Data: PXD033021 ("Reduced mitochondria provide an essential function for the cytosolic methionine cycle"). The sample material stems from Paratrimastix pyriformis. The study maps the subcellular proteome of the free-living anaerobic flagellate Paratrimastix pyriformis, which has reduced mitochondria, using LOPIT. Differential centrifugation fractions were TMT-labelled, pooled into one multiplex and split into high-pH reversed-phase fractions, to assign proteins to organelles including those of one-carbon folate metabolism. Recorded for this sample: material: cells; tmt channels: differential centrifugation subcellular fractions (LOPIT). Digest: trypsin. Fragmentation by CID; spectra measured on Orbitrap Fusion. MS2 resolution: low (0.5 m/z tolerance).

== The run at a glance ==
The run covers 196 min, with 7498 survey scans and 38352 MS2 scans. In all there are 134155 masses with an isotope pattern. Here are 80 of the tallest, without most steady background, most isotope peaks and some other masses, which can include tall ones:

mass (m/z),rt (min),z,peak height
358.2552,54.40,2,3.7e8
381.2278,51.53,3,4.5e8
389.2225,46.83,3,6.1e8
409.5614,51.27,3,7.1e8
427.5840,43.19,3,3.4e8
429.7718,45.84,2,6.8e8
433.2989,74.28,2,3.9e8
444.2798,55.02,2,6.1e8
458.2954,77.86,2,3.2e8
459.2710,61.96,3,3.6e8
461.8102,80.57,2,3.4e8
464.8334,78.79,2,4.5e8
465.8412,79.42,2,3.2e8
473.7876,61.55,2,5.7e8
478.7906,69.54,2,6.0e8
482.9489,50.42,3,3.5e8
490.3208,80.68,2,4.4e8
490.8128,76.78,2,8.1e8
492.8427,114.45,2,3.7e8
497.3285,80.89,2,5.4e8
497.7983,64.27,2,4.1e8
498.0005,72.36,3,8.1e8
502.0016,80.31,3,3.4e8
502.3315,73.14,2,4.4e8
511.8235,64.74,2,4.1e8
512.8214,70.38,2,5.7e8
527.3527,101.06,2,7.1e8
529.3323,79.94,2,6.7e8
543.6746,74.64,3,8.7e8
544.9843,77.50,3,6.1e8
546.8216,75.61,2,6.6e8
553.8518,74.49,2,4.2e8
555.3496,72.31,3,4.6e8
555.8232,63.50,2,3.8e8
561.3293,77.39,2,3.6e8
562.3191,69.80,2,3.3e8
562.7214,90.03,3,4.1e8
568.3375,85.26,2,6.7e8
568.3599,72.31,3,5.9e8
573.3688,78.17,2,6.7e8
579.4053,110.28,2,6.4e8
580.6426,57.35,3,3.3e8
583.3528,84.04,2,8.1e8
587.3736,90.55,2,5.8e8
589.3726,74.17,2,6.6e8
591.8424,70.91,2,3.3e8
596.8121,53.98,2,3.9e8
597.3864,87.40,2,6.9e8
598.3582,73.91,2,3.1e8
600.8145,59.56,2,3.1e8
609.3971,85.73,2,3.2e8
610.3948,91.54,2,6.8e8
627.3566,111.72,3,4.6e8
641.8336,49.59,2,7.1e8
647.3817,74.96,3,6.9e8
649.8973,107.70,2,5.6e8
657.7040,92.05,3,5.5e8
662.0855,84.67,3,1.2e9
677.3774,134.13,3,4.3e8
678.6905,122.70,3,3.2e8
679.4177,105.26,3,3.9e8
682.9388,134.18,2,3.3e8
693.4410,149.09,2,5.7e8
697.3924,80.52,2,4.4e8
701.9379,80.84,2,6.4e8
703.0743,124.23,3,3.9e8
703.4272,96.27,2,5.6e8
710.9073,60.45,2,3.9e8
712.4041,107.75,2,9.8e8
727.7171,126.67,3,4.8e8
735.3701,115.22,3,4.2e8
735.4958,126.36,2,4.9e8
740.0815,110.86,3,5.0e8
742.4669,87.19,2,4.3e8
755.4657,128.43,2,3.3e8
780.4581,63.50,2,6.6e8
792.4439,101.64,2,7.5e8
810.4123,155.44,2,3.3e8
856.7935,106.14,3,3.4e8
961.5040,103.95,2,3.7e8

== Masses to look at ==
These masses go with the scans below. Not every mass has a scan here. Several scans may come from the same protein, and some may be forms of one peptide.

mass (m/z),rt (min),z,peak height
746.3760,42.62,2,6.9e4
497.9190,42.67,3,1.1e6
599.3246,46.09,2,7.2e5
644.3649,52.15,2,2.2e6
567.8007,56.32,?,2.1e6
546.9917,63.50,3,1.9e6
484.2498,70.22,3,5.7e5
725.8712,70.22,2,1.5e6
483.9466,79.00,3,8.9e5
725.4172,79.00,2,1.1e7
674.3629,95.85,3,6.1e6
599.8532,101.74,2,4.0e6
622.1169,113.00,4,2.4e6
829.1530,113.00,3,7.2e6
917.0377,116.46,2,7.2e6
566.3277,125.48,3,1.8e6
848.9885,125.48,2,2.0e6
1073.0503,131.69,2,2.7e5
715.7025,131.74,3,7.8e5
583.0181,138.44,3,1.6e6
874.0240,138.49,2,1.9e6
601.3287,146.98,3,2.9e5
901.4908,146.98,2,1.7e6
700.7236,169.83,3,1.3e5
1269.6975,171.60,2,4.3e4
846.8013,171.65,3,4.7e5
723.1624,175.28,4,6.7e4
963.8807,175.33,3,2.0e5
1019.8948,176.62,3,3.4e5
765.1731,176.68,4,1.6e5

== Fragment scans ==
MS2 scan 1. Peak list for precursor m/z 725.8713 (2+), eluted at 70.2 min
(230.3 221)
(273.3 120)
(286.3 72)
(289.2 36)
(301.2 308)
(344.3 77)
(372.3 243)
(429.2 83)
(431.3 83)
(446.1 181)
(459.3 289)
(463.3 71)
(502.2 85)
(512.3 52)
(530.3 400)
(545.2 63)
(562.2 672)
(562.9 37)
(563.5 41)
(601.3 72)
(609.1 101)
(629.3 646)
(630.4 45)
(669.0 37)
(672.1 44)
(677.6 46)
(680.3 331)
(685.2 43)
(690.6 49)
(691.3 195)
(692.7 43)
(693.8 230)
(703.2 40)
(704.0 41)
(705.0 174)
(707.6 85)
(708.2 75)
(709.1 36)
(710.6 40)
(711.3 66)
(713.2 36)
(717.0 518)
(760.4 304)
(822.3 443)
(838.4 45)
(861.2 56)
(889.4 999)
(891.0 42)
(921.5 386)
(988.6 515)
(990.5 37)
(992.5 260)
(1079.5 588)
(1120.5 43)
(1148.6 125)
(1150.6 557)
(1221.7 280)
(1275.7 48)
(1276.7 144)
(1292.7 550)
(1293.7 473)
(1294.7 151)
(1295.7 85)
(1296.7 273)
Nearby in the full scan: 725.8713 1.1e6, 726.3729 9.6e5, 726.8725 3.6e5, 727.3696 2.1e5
Proposed peptide: [TMT6plex]-AASAVMEVC[Carbamidomethyl]QR
Est. probability: 0.99
Source protein: Battenin (PAPYR_4760, A0ABQ8ULC4)
Explained peaks: 463.3 is y3; 562.2 is y4; 691.3 is y5; 822.3 is y6; 921.5 is y7; 992.5 is y8; 1079.5 is y9; 1150.6 is y10; 301.2 is b1; 372.3 is b2; 459.3 is b3; 530.3 is b4; 629.3 is b5; 760.4 is b6; 889.4 is b7; 988.6 is b8; 1148.6 is b9; 1276.7 is b10; 286.3 is y2-NH3; 446.1 is y3-NH3; 512.3 is b4-H2O; 273.3 is a1; 344.3 is a2; 431.3 is a3; 502.2 is a4; 1120.5 is a9; 717.0 is precursor-H2O 2+; 630.4 is b5 isotope

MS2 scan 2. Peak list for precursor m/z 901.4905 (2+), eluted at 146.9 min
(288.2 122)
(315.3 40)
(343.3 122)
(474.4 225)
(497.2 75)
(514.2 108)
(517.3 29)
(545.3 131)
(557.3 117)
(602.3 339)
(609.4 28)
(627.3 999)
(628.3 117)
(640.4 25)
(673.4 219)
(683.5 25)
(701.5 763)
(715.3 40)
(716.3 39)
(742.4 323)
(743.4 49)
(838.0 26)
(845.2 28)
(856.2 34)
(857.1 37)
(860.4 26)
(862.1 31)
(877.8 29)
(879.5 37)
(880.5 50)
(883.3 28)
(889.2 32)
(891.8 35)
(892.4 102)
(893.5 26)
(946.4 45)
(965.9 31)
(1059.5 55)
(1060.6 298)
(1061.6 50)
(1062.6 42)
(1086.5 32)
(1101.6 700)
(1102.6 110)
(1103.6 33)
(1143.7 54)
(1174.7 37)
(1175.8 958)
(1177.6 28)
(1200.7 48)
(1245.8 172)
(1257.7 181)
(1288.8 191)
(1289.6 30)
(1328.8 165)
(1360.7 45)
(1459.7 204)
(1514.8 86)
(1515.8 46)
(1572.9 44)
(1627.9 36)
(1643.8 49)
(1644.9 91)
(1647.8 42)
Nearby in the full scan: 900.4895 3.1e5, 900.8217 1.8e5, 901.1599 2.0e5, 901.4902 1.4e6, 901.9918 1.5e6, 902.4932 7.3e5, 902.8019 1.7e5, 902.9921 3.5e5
Proposed peptide: [TMT6plex]-LMAGVPFDDIPELR
Est. probability: 0.99
Source protein: Uncharacterized protein (PAPYR_8241, A0ABQ8UB27)
Explained peaks: 288.2 is y2; 514.2 is y4; 627.3 is y5; 742.4 is y6; 1101.6 is y9; 1200.7 is y10; 1257.7 is y11; 1328.8 is y12; 1459.7 is y13; 343.3 is b1; 474.4 is b2; 545.3 is b3; 602.3 is b4; 701.5 is b5; 1060.6 is b8; 1175.8 is b9; 1288.8 is b10; 1514.8 is b12; 1627.9 is b13; 497.2 is y4-NH3; 609.4 is y5-H2O; 683.5 is b5-H2O; 315.3 is a1; 517.3 is a3; 673.4 is a5; 892.4 is precursor-H2O 2+; 628.3 is y5 isotope; 743.4 is y6 isotope; 1061.6 is b8 isotope; 1102.6 is y9 isotope; 1515.8 is b12 isotope

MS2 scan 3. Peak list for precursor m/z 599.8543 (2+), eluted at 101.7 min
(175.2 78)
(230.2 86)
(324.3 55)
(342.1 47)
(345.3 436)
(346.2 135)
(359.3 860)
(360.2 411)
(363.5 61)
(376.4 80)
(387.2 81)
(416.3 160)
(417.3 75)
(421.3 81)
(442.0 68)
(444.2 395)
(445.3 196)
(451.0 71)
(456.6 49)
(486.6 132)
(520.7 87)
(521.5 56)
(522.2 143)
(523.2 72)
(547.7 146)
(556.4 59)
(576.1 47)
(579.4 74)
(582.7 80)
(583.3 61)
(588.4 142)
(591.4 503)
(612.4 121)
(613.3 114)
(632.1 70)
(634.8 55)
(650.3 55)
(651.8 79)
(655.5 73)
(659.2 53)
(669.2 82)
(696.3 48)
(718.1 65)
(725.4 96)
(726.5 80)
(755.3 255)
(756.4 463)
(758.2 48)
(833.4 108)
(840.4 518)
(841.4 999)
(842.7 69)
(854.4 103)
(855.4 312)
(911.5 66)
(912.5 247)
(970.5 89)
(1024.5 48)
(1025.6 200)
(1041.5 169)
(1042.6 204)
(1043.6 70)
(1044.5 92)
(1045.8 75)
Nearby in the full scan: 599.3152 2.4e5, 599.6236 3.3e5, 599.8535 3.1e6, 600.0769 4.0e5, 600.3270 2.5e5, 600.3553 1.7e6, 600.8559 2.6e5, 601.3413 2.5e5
Proposed peptide: [TMT6plex]-DVPALDALR
Est. probability: 0.99
Source protein: Lysosomal alpha-mannosidase (PAPYR_630, A0ABQ8UYI2)
Explained peaks: 175.2 is y1; 359.3 is y3; 755.3 is y7; 854.4 is y8; 345.3 is b1; 444.2 is b2; 612.4 is b4; 725.4 is b5; 840.4 is b6; 911.5 is b7; 1024.5 is b8; 416.3 is a2

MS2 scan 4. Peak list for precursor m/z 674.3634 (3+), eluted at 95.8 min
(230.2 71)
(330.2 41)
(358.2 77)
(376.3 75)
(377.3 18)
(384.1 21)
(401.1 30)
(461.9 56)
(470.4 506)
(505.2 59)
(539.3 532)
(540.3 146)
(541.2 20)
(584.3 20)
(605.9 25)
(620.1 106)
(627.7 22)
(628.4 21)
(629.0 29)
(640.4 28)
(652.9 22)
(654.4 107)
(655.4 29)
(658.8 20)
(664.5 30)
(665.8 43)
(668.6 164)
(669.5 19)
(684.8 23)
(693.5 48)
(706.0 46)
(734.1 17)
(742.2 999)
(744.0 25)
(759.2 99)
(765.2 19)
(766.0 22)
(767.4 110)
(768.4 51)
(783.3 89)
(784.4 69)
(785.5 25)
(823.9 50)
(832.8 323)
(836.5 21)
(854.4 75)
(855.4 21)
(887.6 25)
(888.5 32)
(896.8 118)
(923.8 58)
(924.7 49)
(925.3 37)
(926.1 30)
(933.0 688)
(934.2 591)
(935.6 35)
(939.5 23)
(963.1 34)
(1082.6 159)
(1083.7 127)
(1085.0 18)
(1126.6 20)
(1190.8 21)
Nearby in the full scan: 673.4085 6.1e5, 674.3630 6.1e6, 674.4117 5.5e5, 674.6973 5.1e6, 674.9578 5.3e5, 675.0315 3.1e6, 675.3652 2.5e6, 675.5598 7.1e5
Proposed peptide: [TMT6plex]-QFYVSLDREDYK[TMT6plex]
Est. probability: 0.99
Source protein: RNA helicase (PAPYR_2619, A0ABQ8UPS0)
Explained peaks: 376.3 is y1; 539.3 is y2; 654.4 is y3; 783.3 is y4; 939.5 is y5; 470.4 is y5 2+; 759.2 is y10 2+; 832.8 is y11 2+; 505.2 is b2; 767.4 is b4; 854.4 is b5; 1082.6 is b7; 620.1 is b8 2+; 742.2 is b10 2+; 836.5 is b5-H2O; 330.2 is a1; 640.4 is a3; 377.3 is y1 isotope; 540.3 is y2 isotope; 655.4 is y3 isotope; 768.4 is b4 isotope; 855.4 is b5 isotope; 1083.7 is b7 isotope

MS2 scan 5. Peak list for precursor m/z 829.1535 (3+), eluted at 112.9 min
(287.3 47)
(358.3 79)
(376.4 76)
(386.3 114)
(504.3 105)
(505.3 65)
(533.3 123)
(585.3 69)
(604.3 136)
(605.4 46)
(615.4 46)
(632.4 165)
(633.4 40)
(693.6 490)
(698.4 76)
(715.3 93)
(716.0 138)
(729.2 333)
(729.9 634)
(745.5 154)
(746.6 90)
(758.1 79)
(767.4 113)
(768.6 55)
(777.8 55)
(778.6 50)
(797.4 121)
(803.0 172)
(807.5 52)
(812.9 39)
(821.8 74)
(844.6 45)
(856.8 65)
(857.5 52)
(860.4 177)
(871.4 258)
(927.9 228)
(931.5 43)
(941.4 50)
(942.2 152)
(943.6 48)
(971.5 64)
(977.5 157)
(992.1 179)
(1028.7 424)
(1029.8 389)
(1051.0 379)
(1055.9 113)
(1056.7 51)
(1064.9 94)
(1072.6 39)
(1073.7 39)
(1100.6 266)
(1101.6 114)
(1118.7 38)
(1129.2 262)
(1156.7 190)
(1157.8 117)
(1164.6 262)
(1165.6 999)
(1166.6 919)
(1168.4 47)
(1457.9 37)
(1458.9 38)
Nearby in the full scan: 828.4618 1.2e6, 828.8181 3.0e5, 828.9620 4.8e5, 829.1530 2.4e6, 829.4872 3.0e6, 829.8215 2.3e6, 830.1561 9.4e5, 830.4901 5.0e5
Proposed peptide: [TMT6plex]-GVFAYGFEK[TMT6plex]PSVIQQK[TMT6plex]
Est. probability: 0.99
Source protein: RNA helicase (PAPYR_2619, A0ABQ8UPS0)
Explained peaks: 376.4 is y1; 504.3 is y2; 632.4 is y3; 745.5 is y4; 844.6 is y5; 931.5 is y6; 1028.7 is y7; 693.6 is y8 2+; 758.1 is y9 2+; 860.4 is y11 2+; 941.4 is y12 2+; 977.5 is y13 2+; 1051.0 is y14 2+; 287.3 is b1; 386.3 is b2; 533.3 is b3; 604.3 is b4; 767.4 is b5; 971.5 is b7; 1100.6 is b8; 1457.9 is b9; 729.2 is b9 2+; 777.8 is b10 2+; 871.4 is b12 2+; 927.9 is b13 2+; 992.1 is b14 2+; 1055.9 is b15 2+; 615.4 is y3-NH3; 943.6 is a7; 605.4 is b4 isotope; 633.4 is y3 isotope; 746.6 is y4 isotope; 768.6 is b5 isotope; 1101.6 is b8 isotope; 1458.9 is b9 isotope

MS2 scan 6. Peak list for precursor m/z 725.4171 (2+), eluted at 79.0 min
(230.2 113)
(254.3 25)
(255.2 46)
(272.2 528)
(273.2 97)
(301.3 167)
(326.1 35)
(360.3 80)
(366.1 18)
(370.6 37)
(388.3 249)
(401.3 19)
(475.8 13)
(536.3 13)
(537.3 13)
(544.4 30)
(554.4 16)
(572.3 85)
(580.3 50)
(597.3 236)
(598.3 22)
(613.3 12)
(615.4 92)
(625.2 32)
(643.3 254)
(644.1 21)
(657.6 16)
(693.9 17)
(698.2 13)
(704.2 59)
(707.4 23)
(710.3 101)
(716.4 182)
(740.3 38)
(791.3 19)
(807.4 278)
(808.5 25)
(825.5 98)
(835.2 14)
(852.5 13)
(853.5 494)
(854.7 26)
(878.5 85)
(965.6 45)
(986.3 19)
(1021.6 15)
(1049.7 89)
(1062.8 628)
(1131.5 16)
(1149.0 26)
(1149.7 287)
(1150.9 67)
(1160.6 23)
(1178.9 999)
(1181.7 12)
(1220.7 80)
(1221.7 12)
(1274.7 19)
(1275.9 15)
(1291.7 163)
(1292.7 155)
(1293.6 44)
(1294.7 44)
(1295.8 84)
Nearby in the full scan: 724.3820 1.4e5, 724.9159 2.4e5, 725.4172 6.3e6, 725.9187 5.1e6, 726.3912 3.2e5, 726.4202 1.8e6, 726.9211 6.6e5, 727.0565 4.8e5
Proposed peptide: [TMT6plex]-ASPSAPIPVEPR
Est. probability: 0.99
Source protein: Uncharacterized protein (PAPYR_8241, A0ABQ8UB27)
Explained peaks: 272.2 is y2; 597.3 is y5; 710.3 is y6; 807.4 is y7; 878.5 is y8; 965.6 is y9; 1062.8 is y10; 1149.7 is y11; 301.3 is b1; 388.3 is b2; 572.3 is b4; 643.3 is b5; 740.3 is b6; 853.5 is b7; 1049.7 is b9; 1178.9 is b10; 254.3 is y2-H2O; 255.2 is y2-NH3; 580.3 is y5-NH3; 625.2 is b5-H2O; 1160.6 is b10-H2O; 360.3 is a2; 544.4 is a4; 615.4 is a5; 825.5 is a7; 716.4 is precursor-H2O 2+; 598.3 is y5 isotope; 808.5 is y7 isotope; 1150.9 is y11 isotope

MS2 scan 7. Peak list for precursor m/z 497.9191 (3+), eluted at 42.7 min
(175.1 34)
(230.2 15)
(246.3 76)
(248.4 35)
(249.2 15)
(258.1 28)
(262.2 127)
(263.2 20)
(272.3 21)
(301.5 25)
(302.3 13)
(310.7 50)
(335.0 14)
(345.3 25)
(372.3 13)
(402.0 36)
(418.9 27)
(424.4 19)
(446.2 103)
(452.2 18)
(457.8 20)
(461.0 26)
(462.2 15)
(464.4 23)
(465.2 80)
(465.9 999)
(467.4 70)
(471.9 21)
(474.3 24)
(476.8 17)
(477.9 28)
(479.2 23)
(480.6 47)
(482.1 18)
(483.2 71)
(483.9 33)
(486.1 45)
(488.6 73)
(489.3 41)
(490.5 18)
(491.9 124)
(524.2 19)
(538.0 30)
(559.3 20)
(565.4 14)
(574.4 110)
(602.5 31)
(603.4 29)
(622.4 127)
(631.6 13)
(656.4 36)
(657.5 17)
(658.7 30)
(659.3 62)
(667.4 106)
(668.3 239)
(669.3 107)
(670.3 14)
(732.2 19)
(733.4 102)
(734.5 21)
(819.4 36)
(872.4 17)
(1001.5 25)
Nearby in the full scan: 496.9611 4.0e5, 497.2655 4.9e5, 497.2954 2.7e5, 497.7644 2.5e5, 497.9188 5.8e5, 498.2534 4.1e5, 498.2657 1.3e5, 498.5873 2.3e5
Proposed peptide: [TMT6plex]-DTPLSEEC[Carbamidomethyl]RR
Est. probability: 0.99
Source protein: Battenin (PAPYR_4760, A0ABQ8ULC4)
Explained peaks: 175.1 is y1; 310.7 is y4 2+; 418.9 is y6 2+; 574.4 is y9 2+; 345.3 is b1; 446.2 is b2; 656.4 is b4; 1001.5 is b7; 659.3 is b9 2+; 474.3 is y3-NH3; 491.9 is precursor-H2O 3+; 657.5 is b4 isotope

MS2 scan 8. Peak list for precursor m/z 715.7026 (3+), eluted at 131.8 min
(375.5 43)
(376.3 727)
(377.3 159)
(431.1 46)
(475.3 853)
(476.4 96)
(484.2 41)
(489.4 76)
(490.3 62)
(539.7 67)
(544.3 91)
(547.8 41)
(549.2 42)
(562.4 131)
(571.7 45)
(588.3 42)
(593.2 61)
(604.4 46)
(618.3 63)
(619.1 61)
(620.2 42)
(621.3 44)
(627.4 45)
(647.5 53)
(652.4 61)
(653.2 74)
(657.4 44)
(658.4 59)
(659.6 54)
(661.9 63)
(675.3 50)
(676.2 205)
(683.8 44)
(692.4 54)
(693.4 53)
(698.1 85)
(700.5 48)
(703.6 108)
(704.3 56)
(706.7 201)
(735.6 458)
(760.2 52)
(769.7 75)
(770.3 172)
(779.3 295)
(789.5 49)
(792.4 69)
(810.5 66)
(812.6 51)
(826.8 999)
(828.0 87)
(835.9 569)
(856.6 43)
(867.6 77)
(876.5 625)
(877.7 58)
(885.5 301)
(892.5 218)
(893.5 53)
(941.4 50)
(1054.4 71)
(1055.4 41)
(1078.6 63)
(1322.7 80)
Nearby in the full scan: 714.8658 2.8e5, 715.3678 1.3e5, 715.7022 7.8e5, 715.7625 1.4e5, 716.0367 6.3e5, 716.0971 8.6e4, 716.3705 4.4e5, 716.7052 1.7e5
Proposed peptide: [TMT6plex]-ESFWLGEEDFNSVK[TMT6plex]
Est. probability: 0.99
Source protein: Uncharacterized protein (PAPYR_8241, A0ABQ8UB27)
Explained peaks: 376.3 is y1; 475.3 is y2; 562.4 is y3; 676.2 is y4; 627.4 is y9 2+; 683.8 is y10 2+; 779.3 is b4; 892.5 is b5; 1078.6 is b7; 604.4 is b8 2+; 1322.7 is b9; 661.9 is b9 2+; 735.6 is b10 2+; 792.4 is b11 2+; 835.9 is b12 2+; 885.5 is b13 2+; 544.3 is y3-H2O; 658.4 is y4-H2O; 826.8 is b12-H2O 2+; 876.5 is b13-H2O 2+; 377.3 is y1 isotope; 476.4 is y2 isotope; 893.5 is b5 isotope

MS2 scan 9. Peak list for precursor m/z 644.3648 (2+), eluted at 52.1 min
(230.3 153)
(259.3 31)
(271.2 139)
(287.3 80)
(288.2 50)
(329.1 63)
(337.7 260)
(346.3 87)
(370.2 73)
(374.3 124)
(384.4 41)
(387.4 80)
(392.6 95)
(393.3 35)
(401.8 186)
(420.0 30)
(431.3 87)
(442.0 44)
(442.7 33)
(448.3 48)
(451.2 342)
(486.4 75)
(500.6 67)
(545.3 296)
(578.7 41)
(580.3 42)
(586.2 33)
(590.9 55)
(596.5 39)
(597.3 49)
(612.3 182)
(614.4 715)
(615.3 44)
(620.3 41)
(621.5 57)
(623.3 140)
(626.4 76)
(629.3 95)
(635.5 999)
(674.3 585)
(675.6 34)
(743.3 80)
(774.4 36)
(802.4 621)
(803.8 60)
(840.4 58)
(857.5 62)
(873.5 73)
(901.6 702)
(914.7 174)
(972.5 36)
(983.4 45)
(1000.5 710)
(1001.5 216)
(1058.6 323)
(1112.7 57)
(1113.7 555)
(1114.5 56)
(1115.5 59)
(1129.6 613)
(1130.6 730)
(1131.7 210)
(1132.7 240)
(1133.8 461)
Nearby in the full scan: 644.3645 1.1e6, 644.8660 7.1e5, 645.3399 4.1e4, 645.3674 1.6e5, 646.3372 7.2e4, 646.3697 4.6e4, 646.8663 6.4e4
Proposed peptide: [TMT6plex]-GSGNEQVVIR
Est. probability: 0.99
Source protein: Lysosomal alpha-mannosidase (PAPYR_630, A0ABQ8UYI2)
Explained peaks: 288.2 is y2; 387.4 is y3; 486.4 is y4; 614.4 is y5; 743.3 is y6; 857.5 is y7; 914.7 is y8; 1001.5 is y9; 287.3 is b1; 374.3 is b2; 431.3 is b3; 545.3 is b4; 674.3 is b5; 802.4 is b6; 901.6 is b7; 1000.5 is b8; 1113.7 is b9; 271.2 is y2-NH3; 370.2 is y3-NH3; 597.3 is y5-NH3; 840.4 is y7-NH3; 259.3 is a1; 346.3 is a2; 774.4 is a6; 873.5 is a7; 635.5 is precursor-H2O 2+; 615.3 is y5 isotope; 1114.5 is b9 isotope

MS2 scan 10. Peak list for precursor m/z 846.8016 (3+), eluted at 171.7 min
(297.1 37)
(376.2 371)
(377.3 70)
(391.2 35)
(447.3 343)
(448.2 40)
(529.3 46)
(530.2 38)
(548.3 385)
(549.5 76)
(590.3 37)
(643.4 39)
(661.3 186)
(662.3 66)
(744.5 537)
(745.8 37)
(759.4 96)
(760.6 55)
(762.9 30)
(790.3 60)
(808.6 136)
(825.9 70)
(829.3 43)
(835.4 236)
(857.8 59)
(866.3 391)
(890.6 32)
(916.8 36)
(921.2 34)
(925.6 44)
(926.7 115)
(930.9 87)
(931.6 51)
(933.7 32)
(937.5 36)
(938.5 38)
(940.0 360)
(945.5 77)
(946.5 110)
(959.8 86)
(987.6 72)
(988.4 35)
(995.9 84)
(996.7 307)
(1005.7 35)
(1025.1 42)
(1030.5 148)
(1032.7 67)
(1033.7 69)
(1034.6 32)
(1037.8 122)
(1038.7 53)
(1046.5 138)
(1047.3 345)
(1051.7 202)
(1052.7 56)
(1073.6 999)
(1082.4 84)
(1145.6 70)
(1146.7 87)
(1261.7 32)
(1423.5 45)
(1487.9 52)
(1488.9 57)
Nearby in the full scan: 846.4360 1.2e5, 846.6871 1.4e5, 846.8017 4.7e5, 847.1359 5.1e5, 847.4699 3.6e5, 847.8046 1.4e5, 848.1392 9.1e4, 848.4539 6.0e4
Proposed peptide: [TMT6plex]-VSITEWSIDNINEFLTAK[TMT6plex]
Est. probability: 0.99
Source protein: Battenin (PAPYR_4760, A0ABQ8ULC4)
Explained peaks: 376.2 is y1; 447.3 is y2; 548.3 is y3; 661.3 is y4; 808.6 is y5; 937.5 is y6; 1051.7 is y7; 890.6 is y13 2+; 1005.7 is y15 2+; 529.3 is b3; 759.4 is b5; 945.5 is b6; 1032.7 is b7; 1145.6 is b8; 1487.9 is b11; 744.5 is b11 2+; 866.3 is b13 2+; 995.9 is b15 2+; 1046.5 is b16 2+; 1082.4 is b17 2+; 643.4 is y4-H2O; 1033.7 is y7-H2O; 1146.7 is y8-H2O; 1261.7 is y9-NH3; 1037.8 is b16-H2O 2+; 930.9 is b14-H2O 2+ or b14-NH3 2+; 377.3 is y1 isotope; 448.2 is y2 isotope; 662.3 is y4 isotope; 1034.6 is y7-H2O isotope; 1052.7 is y7 isotope

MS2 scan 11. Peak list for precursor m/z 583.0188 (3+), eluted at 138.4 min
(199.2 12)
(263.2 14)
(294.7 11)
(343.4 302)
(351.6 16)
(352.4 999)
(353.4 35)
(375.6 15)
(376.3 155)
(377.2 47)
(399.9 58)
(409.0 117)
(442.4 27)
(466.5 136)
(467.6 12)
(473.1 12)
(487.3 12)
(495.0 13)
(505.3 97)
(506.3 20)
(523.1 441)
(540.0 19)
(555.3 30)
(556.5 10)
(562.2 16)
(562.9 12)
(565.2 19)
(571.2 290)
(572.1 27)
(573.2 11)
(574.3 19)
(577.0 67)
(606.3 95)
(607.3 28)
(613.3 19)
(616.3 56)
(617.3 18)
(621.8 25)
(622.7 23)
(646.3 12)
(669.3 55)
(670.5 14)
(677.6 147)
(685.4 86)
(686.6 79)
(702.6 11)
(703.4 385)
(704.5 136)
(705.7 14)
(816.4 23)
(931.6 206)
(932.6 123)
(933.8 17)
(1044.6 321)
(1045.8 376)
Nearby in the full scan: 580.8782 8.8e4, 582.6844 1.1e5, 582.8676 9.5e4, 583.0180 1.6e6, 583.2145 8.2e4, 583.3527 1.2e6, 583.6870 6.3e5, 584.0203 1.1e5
Proposed peptide: [TMT6plex]-LVINFDLPTEK[TMT6plex]
Est. probability: 0.99
Source protein: RNA helicase (PAPYR_2619, A0ABQ8UPS0)
Explained peaks: 376.3 is y1; 505.3 is y2; 606.3 is y3; 703.4 is y4; 352.4 is y4 2+; 343.4 is b1; 442.4 is b2; 555.3 is b3; 669.3 is b4; 1044.6 is b7; 523.1 is b7 2+; 571.2 is b8 2+; 621.8 is b9 2+; 685.4 is y4-H2O; 677.6 is b10-H2O 2+; 409.0 is y5 2+ or b5 2+; 466.5 is y6 2+ or b6 2+; 931.6 is b6 or y6; 577.0 is precursor-H2O 3+; 377.2 is y1 isotope; 506.3 is y2 isotope; 556.5 is b3 isotope; 607.3 is y3 isotope; 670.5 is b4 isotope; 704.5 is y4 isotope

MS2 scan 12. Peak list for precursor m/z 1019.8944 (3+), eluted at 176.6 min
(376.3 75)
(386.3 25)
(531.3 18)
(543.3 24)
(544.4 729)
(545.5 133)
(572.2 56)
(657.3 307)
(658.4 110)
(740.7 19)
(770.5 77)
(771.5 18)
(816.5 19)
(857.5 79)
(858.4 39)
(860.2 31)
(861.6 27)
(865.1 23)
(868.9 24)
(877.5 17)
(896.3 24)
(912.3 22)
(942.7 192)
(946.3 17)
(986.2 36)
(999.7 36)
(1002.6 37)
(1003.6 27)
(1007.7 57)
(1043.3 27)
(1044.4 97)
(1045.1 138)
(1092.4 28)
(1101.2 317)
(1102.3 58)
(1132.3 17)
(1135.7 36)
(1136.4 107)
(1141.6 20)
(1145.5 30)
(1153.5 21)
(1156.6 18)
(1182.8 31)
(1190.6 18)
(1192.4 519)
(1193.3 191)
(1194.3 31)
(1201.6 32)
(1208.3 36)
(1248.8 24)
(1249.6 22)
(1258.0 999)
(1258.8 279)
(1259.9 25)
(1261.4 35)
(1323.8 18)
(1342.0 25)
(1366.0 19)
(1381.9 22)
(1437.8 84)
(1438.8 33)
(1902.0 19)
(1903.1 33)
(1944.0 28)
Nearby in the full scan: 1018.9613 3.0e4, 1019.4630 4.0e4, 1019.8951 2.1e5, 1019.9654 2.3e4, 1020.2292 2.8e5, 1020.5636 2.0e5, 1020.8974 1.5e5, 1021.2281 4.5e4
Proposed peptide: [TMT6plex]-GVGEPLNDQQGIDTTFWLSLIPAK[TMT6plex]
Est. probability: 0.90
Source protein: Lysosomal alpha-mannosidase (PAPYR_630, A0ABQ8UYI2)
Explained peaks: 376.3 is y1; 544.4 is y3; 657.3 is y4; 770.5 is y5; 857.5 is y6; 386.3 is b2; 572.2 is b4; 1437.8 is b12; 1902.0 is b16; 1044.4 is b17 2+; 1101.2 is b18 2+; 1258.0 is b21 2+; 1342.0 is b23 2+; 868.9 is b15-H2O 2+; 942.7 is b16-H2O 2+; 1135.7 is b19-H2O 2+; 1192.4 is b20-H2O 2+; 1248.8 is b21-H2O 2+; 545.5 is y3 isotope; 658.4 is y4 isotope; 771.5 is y5 isotope; 858.4 is y6 isotope; 1438.8 is b12 isotope

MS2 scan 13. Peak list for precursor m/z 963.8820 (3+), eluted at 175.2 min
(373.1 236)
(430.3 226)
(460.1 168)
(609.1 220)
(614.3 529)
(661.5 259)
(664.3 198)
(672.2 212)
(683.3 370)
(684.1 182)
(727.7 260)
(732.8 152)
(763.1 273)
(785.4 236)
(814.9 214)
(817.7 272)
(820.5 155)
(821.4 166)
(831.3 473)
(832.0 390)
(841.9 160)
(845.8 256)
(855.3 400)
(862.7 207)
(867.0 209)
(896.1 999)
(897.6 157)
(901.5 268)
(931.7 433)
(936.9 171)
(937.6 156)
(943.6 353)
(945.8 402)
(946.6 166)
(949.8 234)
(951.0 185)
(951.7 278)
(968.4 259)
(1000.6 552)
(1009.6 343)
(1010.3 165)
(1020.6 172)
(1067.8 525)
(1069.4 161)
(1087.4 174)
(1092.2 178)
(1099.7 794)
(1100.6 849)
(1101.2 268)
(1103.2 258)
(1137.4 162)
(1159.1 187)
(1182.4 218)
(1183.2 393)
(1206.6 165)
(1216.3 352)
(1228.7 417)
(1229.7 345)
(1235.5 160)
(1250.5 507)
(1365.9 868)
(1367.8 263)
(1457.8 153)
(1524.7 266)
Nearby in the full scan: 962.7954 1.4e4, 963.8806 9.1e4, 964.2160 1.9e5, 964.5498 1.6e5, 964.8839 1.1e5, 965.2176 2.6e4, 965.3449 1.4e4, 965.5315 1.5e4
Proposed peptide: [TMT6plex]-SIALLQLVDENVHEVQSLVLSPTR
Est. probability: 0.99
Source protein: RNA helicase (PAPYR_2619, A0ABQ8UPS0)
Explained peaks: 373.1 is y3; 460.1 is y4; 672.2 is y6; 785.4 is y7; 1000.6 is y9; 1099.7 is y10; 1228.7 is y11; 1365.9 is y12; 683.3 is y12 2+; 732.8 is y13 2+; 430.3 is b2; 614.3 is b4; 727.7 is b5; 1067.8 is b8; 763.1 is b12 2+; 831.3 is b13 2+; 896.1 is b14 2+; 945.8 is b15 2+; 1009.6 is b16 2+; 1159.1 is b19 2+; 951.7 is b7-NH3; 1100.6 is b18-H2O 2+; 1250.5 is b21-H2O 2+; 1229.7 is y11 isotope

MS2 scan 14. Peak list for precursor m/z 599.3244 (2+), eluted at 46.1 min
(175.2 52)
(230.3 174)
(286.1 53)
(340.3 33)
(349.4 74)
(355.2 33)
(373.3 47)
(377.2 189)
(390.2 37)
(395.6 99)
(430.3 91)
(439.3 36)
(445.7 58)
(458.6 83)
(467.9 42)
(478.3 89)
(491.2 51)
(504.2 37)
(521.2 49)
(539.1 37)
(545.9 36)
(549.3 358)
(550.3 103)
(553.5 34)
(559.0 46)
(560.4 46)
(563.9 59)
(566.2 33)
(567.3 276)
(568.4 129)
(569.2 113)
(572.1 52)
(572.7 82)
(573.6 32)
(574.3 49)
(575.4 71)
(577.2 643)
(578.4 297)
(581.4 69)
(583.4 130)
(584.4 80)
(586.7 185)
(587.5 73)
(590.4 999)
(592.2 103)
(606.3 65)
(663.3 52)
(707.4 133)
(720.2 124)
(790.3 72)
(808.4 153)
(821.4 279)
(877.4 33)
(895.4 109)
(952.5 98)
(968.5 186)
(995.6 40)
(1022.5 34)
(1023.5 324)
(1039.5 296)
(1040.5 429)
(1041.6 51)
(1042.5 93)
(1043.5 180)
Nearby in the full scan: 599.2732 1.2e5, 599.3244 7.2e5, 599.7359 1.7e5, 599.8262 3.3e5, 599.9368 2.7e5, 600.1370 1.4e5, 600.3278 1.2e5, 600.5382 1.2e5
Proposed peptide: [TMT6plex]-FTQTTSGAR
Est. probability: 0.99
Source protein: Uncharacterized protein (PAPYR_3501, A0ABQ8UQY1)
Explained peaks: 390.2 is y4; 491.2 is y5; 592.2 is y6; 720.2 is y7; 821.4 is y8; 377.2 is b1; 478.3 is b2; 606.3 is b3; 707.4 is b4; 808.4 is b5; 895.4 is b6; 952.5 is b7; 1023.5 is b8; 286.1 is y3-NH3; 574.3 is y6-H2O; 790.3 is b5-H2O; 877.4 is b6-H2O; 995.6 is a8; 590.4 is precursor-H2O 2+

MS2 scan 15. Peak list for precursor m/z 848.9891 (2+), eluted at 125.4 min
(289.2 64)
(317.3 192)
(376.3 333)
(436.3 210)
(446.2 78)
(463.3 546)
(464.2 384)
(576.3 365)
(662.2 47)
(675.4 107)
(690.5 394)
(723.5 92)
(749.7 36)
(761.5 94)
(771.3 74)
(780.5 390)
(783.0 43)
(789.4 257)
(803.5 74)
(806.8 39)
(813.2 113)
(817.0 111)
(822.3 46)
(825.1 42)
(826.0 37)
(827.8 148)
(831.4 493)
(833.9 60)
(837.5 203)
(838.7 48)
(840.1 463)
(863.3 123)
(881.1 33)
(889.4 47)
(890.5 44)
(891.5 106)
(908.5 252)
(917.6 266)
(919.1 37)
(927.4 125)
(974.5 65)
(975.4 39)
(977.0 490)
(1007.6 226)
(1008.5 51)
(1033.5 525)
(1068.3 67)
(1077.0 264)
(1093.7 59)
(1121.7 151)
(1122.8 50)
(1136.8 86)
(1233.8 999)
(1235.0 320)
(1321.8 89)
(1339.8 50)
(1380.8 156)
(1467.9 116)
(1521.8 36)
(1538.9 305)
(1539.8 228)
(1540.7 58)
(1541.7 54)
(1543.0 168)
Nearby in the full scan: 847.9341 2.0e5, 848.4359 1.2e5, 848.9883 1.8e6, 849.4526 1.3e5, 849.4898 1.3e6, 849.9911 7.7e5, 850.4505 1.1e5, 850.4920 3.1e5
Proposed peptide: [TMT6plex]-SFPEVQGFLSK[TMT6plex]
Est. probability: 0.99
Source protein: Battenin (PAPYR_4760, A0ABQ8ULC4)
Explained peaks: 376.3 is y1; 463.3 is y2; 576.3 is y3; 723.5 is y4; 780.5 is y5; 908.5 is y6; 1007.6 is y7; 1136.8 is y8; 1233.8 is y9; 1380.8 is y10; 317.3 is b1; 690.5 is b4; 789.4 is b5; 917.6 is b6; 974.5 is b7; 1121.7 is b8; 1321.8 is b10; 891.5 is y6-NH3; 771.3 is b5-H2O; 289.2 is a1; 436.3 is a2; 662.2 is a4; 761.5 is a5; 1093.7 is a8; 840.1 is precursor-H2O 2+; 975.4 is b7 isotope; 1008.5 is y7 isotope; 1122.8 is b8 isotope; 1235.0 is y9 isotope

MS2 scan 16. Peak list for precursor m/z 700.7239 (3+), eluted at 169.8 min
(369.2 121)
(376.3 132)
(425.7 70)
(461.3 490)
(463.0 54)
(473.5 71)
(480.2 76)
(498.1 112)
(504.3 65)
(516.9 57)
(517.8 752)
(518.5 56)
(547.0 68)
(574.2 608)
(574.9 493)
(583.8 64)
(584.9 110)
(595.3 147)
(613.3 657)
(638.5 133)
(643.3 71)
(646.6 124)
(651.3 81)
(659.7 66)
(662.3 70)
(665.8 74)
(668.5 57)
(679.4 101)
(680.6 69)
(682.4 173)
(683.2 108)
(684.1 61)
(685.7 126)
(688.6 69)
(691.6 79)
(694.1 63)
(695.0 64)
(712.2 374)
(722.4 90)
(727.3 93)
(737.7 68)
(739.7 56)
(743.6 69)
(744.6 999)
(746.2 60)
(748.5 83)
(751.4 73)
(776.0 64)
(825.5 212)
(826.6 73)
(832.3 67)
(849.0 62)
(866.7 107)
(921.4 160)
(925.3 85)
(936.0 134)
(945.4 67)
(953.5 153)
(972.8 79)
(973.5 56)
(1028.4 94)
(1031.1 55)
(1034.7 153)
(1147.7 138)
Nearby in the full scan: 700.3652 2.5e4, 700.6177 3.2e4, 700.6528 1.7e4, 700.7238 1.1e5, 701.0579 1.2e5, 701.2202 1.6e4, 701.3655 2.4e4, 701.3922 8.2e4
Proposed peptide: [TMT6plex]-TATFSIALLQLVDENVH
Est. probability: 0.99
Source protein: RNA helicase (PAPYR_2619, A0ABQ8UPS0)
Explained peaks: 369.2 is y3; 498.1 is y4; 613.3 is y5; 712.2 is y6; 825.5 is y7; 953.5 is y8; 682.4 is y12 2+; 921.4 is b7; 461.3 is b7 2+; 1034.7 is b8; 517.8 is b8 2+; 1147.7 is b9; 574.2 is b9 2+; 638.5 is b10 2+; 744.6 is b12 2+; 866.7 is b14 2+; 480.2 is y4-H2O; 595.3 is y5-H2O; 826.6 is y7 isotope

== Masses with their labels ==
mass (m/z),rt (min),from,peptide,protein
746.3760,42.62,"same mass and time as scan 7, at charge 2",[TMT6plex]-DTPLSEEC[Carbamidomethyl]RR,Battenin (A0ABQ8ULC4)
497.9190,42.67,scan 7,[TMT6plex]-DTPLSEEC[Carbamidomethyl]RR,Battenin (A0ABQ8ULC4)
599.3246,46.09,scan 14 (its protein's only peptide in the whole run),[TMT6plex]-FTQTTSGAR,Uncharacterized protein (A0ABQ8UQY1) (rests on one peptide)
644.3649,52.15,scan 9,[TMT6plex]-GSGNEQVVIR,Lysosomal alpha-mannosidase (A0ABQ8UYI2)
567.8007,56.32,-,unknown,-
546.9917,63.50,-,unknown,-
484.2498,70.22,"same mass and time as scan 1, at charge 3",[TMT6plex]-AASAVMEVC[Carbamidomethyl]QR,Battenin (A0ABQ8ULC4)
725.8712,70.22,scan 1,[TMT6plex]-AASAVMEVC[Carbamidomethyl]QR,Battenin (A0ABQ8ULC4)
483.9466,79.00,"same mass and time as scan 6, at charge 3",[TMT6plex]-ASPSAPIPVEPR,Uncharacterized protein (A0ABQ8UB27)
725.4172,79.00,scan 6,[TMT6plex]-ASPSAPIPVEPR,Uncharacterized protein (A0ABQ8UB27)
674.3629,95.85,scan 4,[TMT6plex]-QFYVSLDREDYK[TMT6plex],RNA helicase (A0ABQ8UPS0)
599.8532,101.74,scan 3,[TMT6plex]-DVPALDALR,Lysosomal alpha-mannosidase (A0ABQ8UYI2)
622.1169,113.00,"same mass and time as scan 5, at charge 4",[TMT6plex]-GVFAYGFEK[TMT6plex]PSVIQQK[TMT6plex],RNA helicase (A0ABQ8UPS0)
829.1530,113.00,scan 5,[TMT6plex]-GVFAYGFEK[TMT6plex]PSVIQQK[TMT6plex],RNA helicase (A0ABQ8UPS0)
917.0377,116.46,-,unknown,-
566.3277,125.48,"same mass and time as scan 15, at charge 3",[TMT6plex]-SFPEVQGFLSK[TMT6plex],Battenin (A0ABQ8ULC4)
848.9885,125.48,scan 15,[TMT6plex]-SFPEVQGFLSK[TMT6plex],Battenin (A0ABQ8ULC4)
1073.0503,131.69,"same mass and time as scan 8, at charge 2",[TMT6plex]-ESFWLGEEDFNSVK[TMT6plex],Uncharacterized protein (A0ABQ8UB27)
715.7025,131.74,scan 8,[TMT6plex]-ESFWLGEEDFNSVK[TMT6plex],Uncharacterized protein (A0ABQ8UB27)
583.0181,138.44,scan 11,[TMT6plex]-LVINFDLPTEK[TMT6plex],RNA helicase (A0ABQ8UPS0)
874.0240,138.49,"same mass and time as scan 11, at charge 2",[TMT6plex]-LVINFDLPTEK[TMT6plex],RNA helicase (A0ABQ8UPS0)
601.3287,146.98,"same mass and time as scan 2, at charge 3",[TMT6plex]-LMAGVPFDDIPELR,Uncharacterized protein (A0ABQ8UB27)
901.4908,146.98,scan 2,[TMT6plex]-LMAGVPFDDIPELR,Uncharacterized protein (A0ABQ8UB27)
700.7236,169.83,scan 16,[TMT6plex]-TATFSIALLQLVDENVH,RNA helicase (A0ABQ8UPS0)
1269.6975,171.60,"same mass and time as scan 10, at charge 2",[TMT6plex]-VSITEWSIDNINEFLTAK[TMT6plex],Battenin (A0ABQ8ULC4)
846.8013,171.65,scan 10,[TMT6plex]-VSITEWSIDNINEFLTAK[TMT6plex],Battenin (A0ABQ8ULC4)
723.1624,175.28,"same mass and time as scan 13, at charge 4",[TMT6plex]-SIALLQLVDENVHEVQSLVLSPTR,RNA helicase (A0ABQ8UPS0)
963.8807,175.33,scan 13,[TMT6plex]-SIALLQLVDENVHEVQSLVLSPTR,RNA helicase (A0ABQ8UPS0)
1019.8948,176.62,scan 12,[TMT6plex]-GVGEPLNDQQGIDTTFWLSLIPAK[TMT6plex],Lysosomal alpha-mannosidase (A0ABQ8UYI2)
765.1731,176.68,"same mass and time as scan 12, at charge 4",[TMT6plex]-GVGEPLNDQQGIDTTFWLSLIPAK[TMT6plex],Lysosomal alpha-mannosidase (A0ABQ8UYI2)

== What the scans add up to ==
- Scans 1, 7, 10 and 15: 4 peptides of Battenin (PAPYR_4760, A0ABQ8ULC4). These scans cover residues 486-495, 506-516, 520-530 and 563-580 of its 583 residues.
- Scans 2, 6 and 8: 3 peptides of Uncharacterized protein (PAPYR_8241, A0ABQ8UB27). These scans cover residues 67-92 and 245-258 of its 389 residues.
- Scans 3, 9 and 12: 3 peptides of Lysosomal alpha-mannosidase (PAPYR_630, A0ABQ8UYI2). These scans cover residues 403-411, 813-836 and 898-907 of its 1001 residues.
- Scans 4, 5, 11, 13 and 16: 5 peptides of RNA helicase (PAPYR_2619, A0ABQ8UPS0). These scans cover residues 48-63, 85-112, 250-261 and 345-355 of its 409 residues.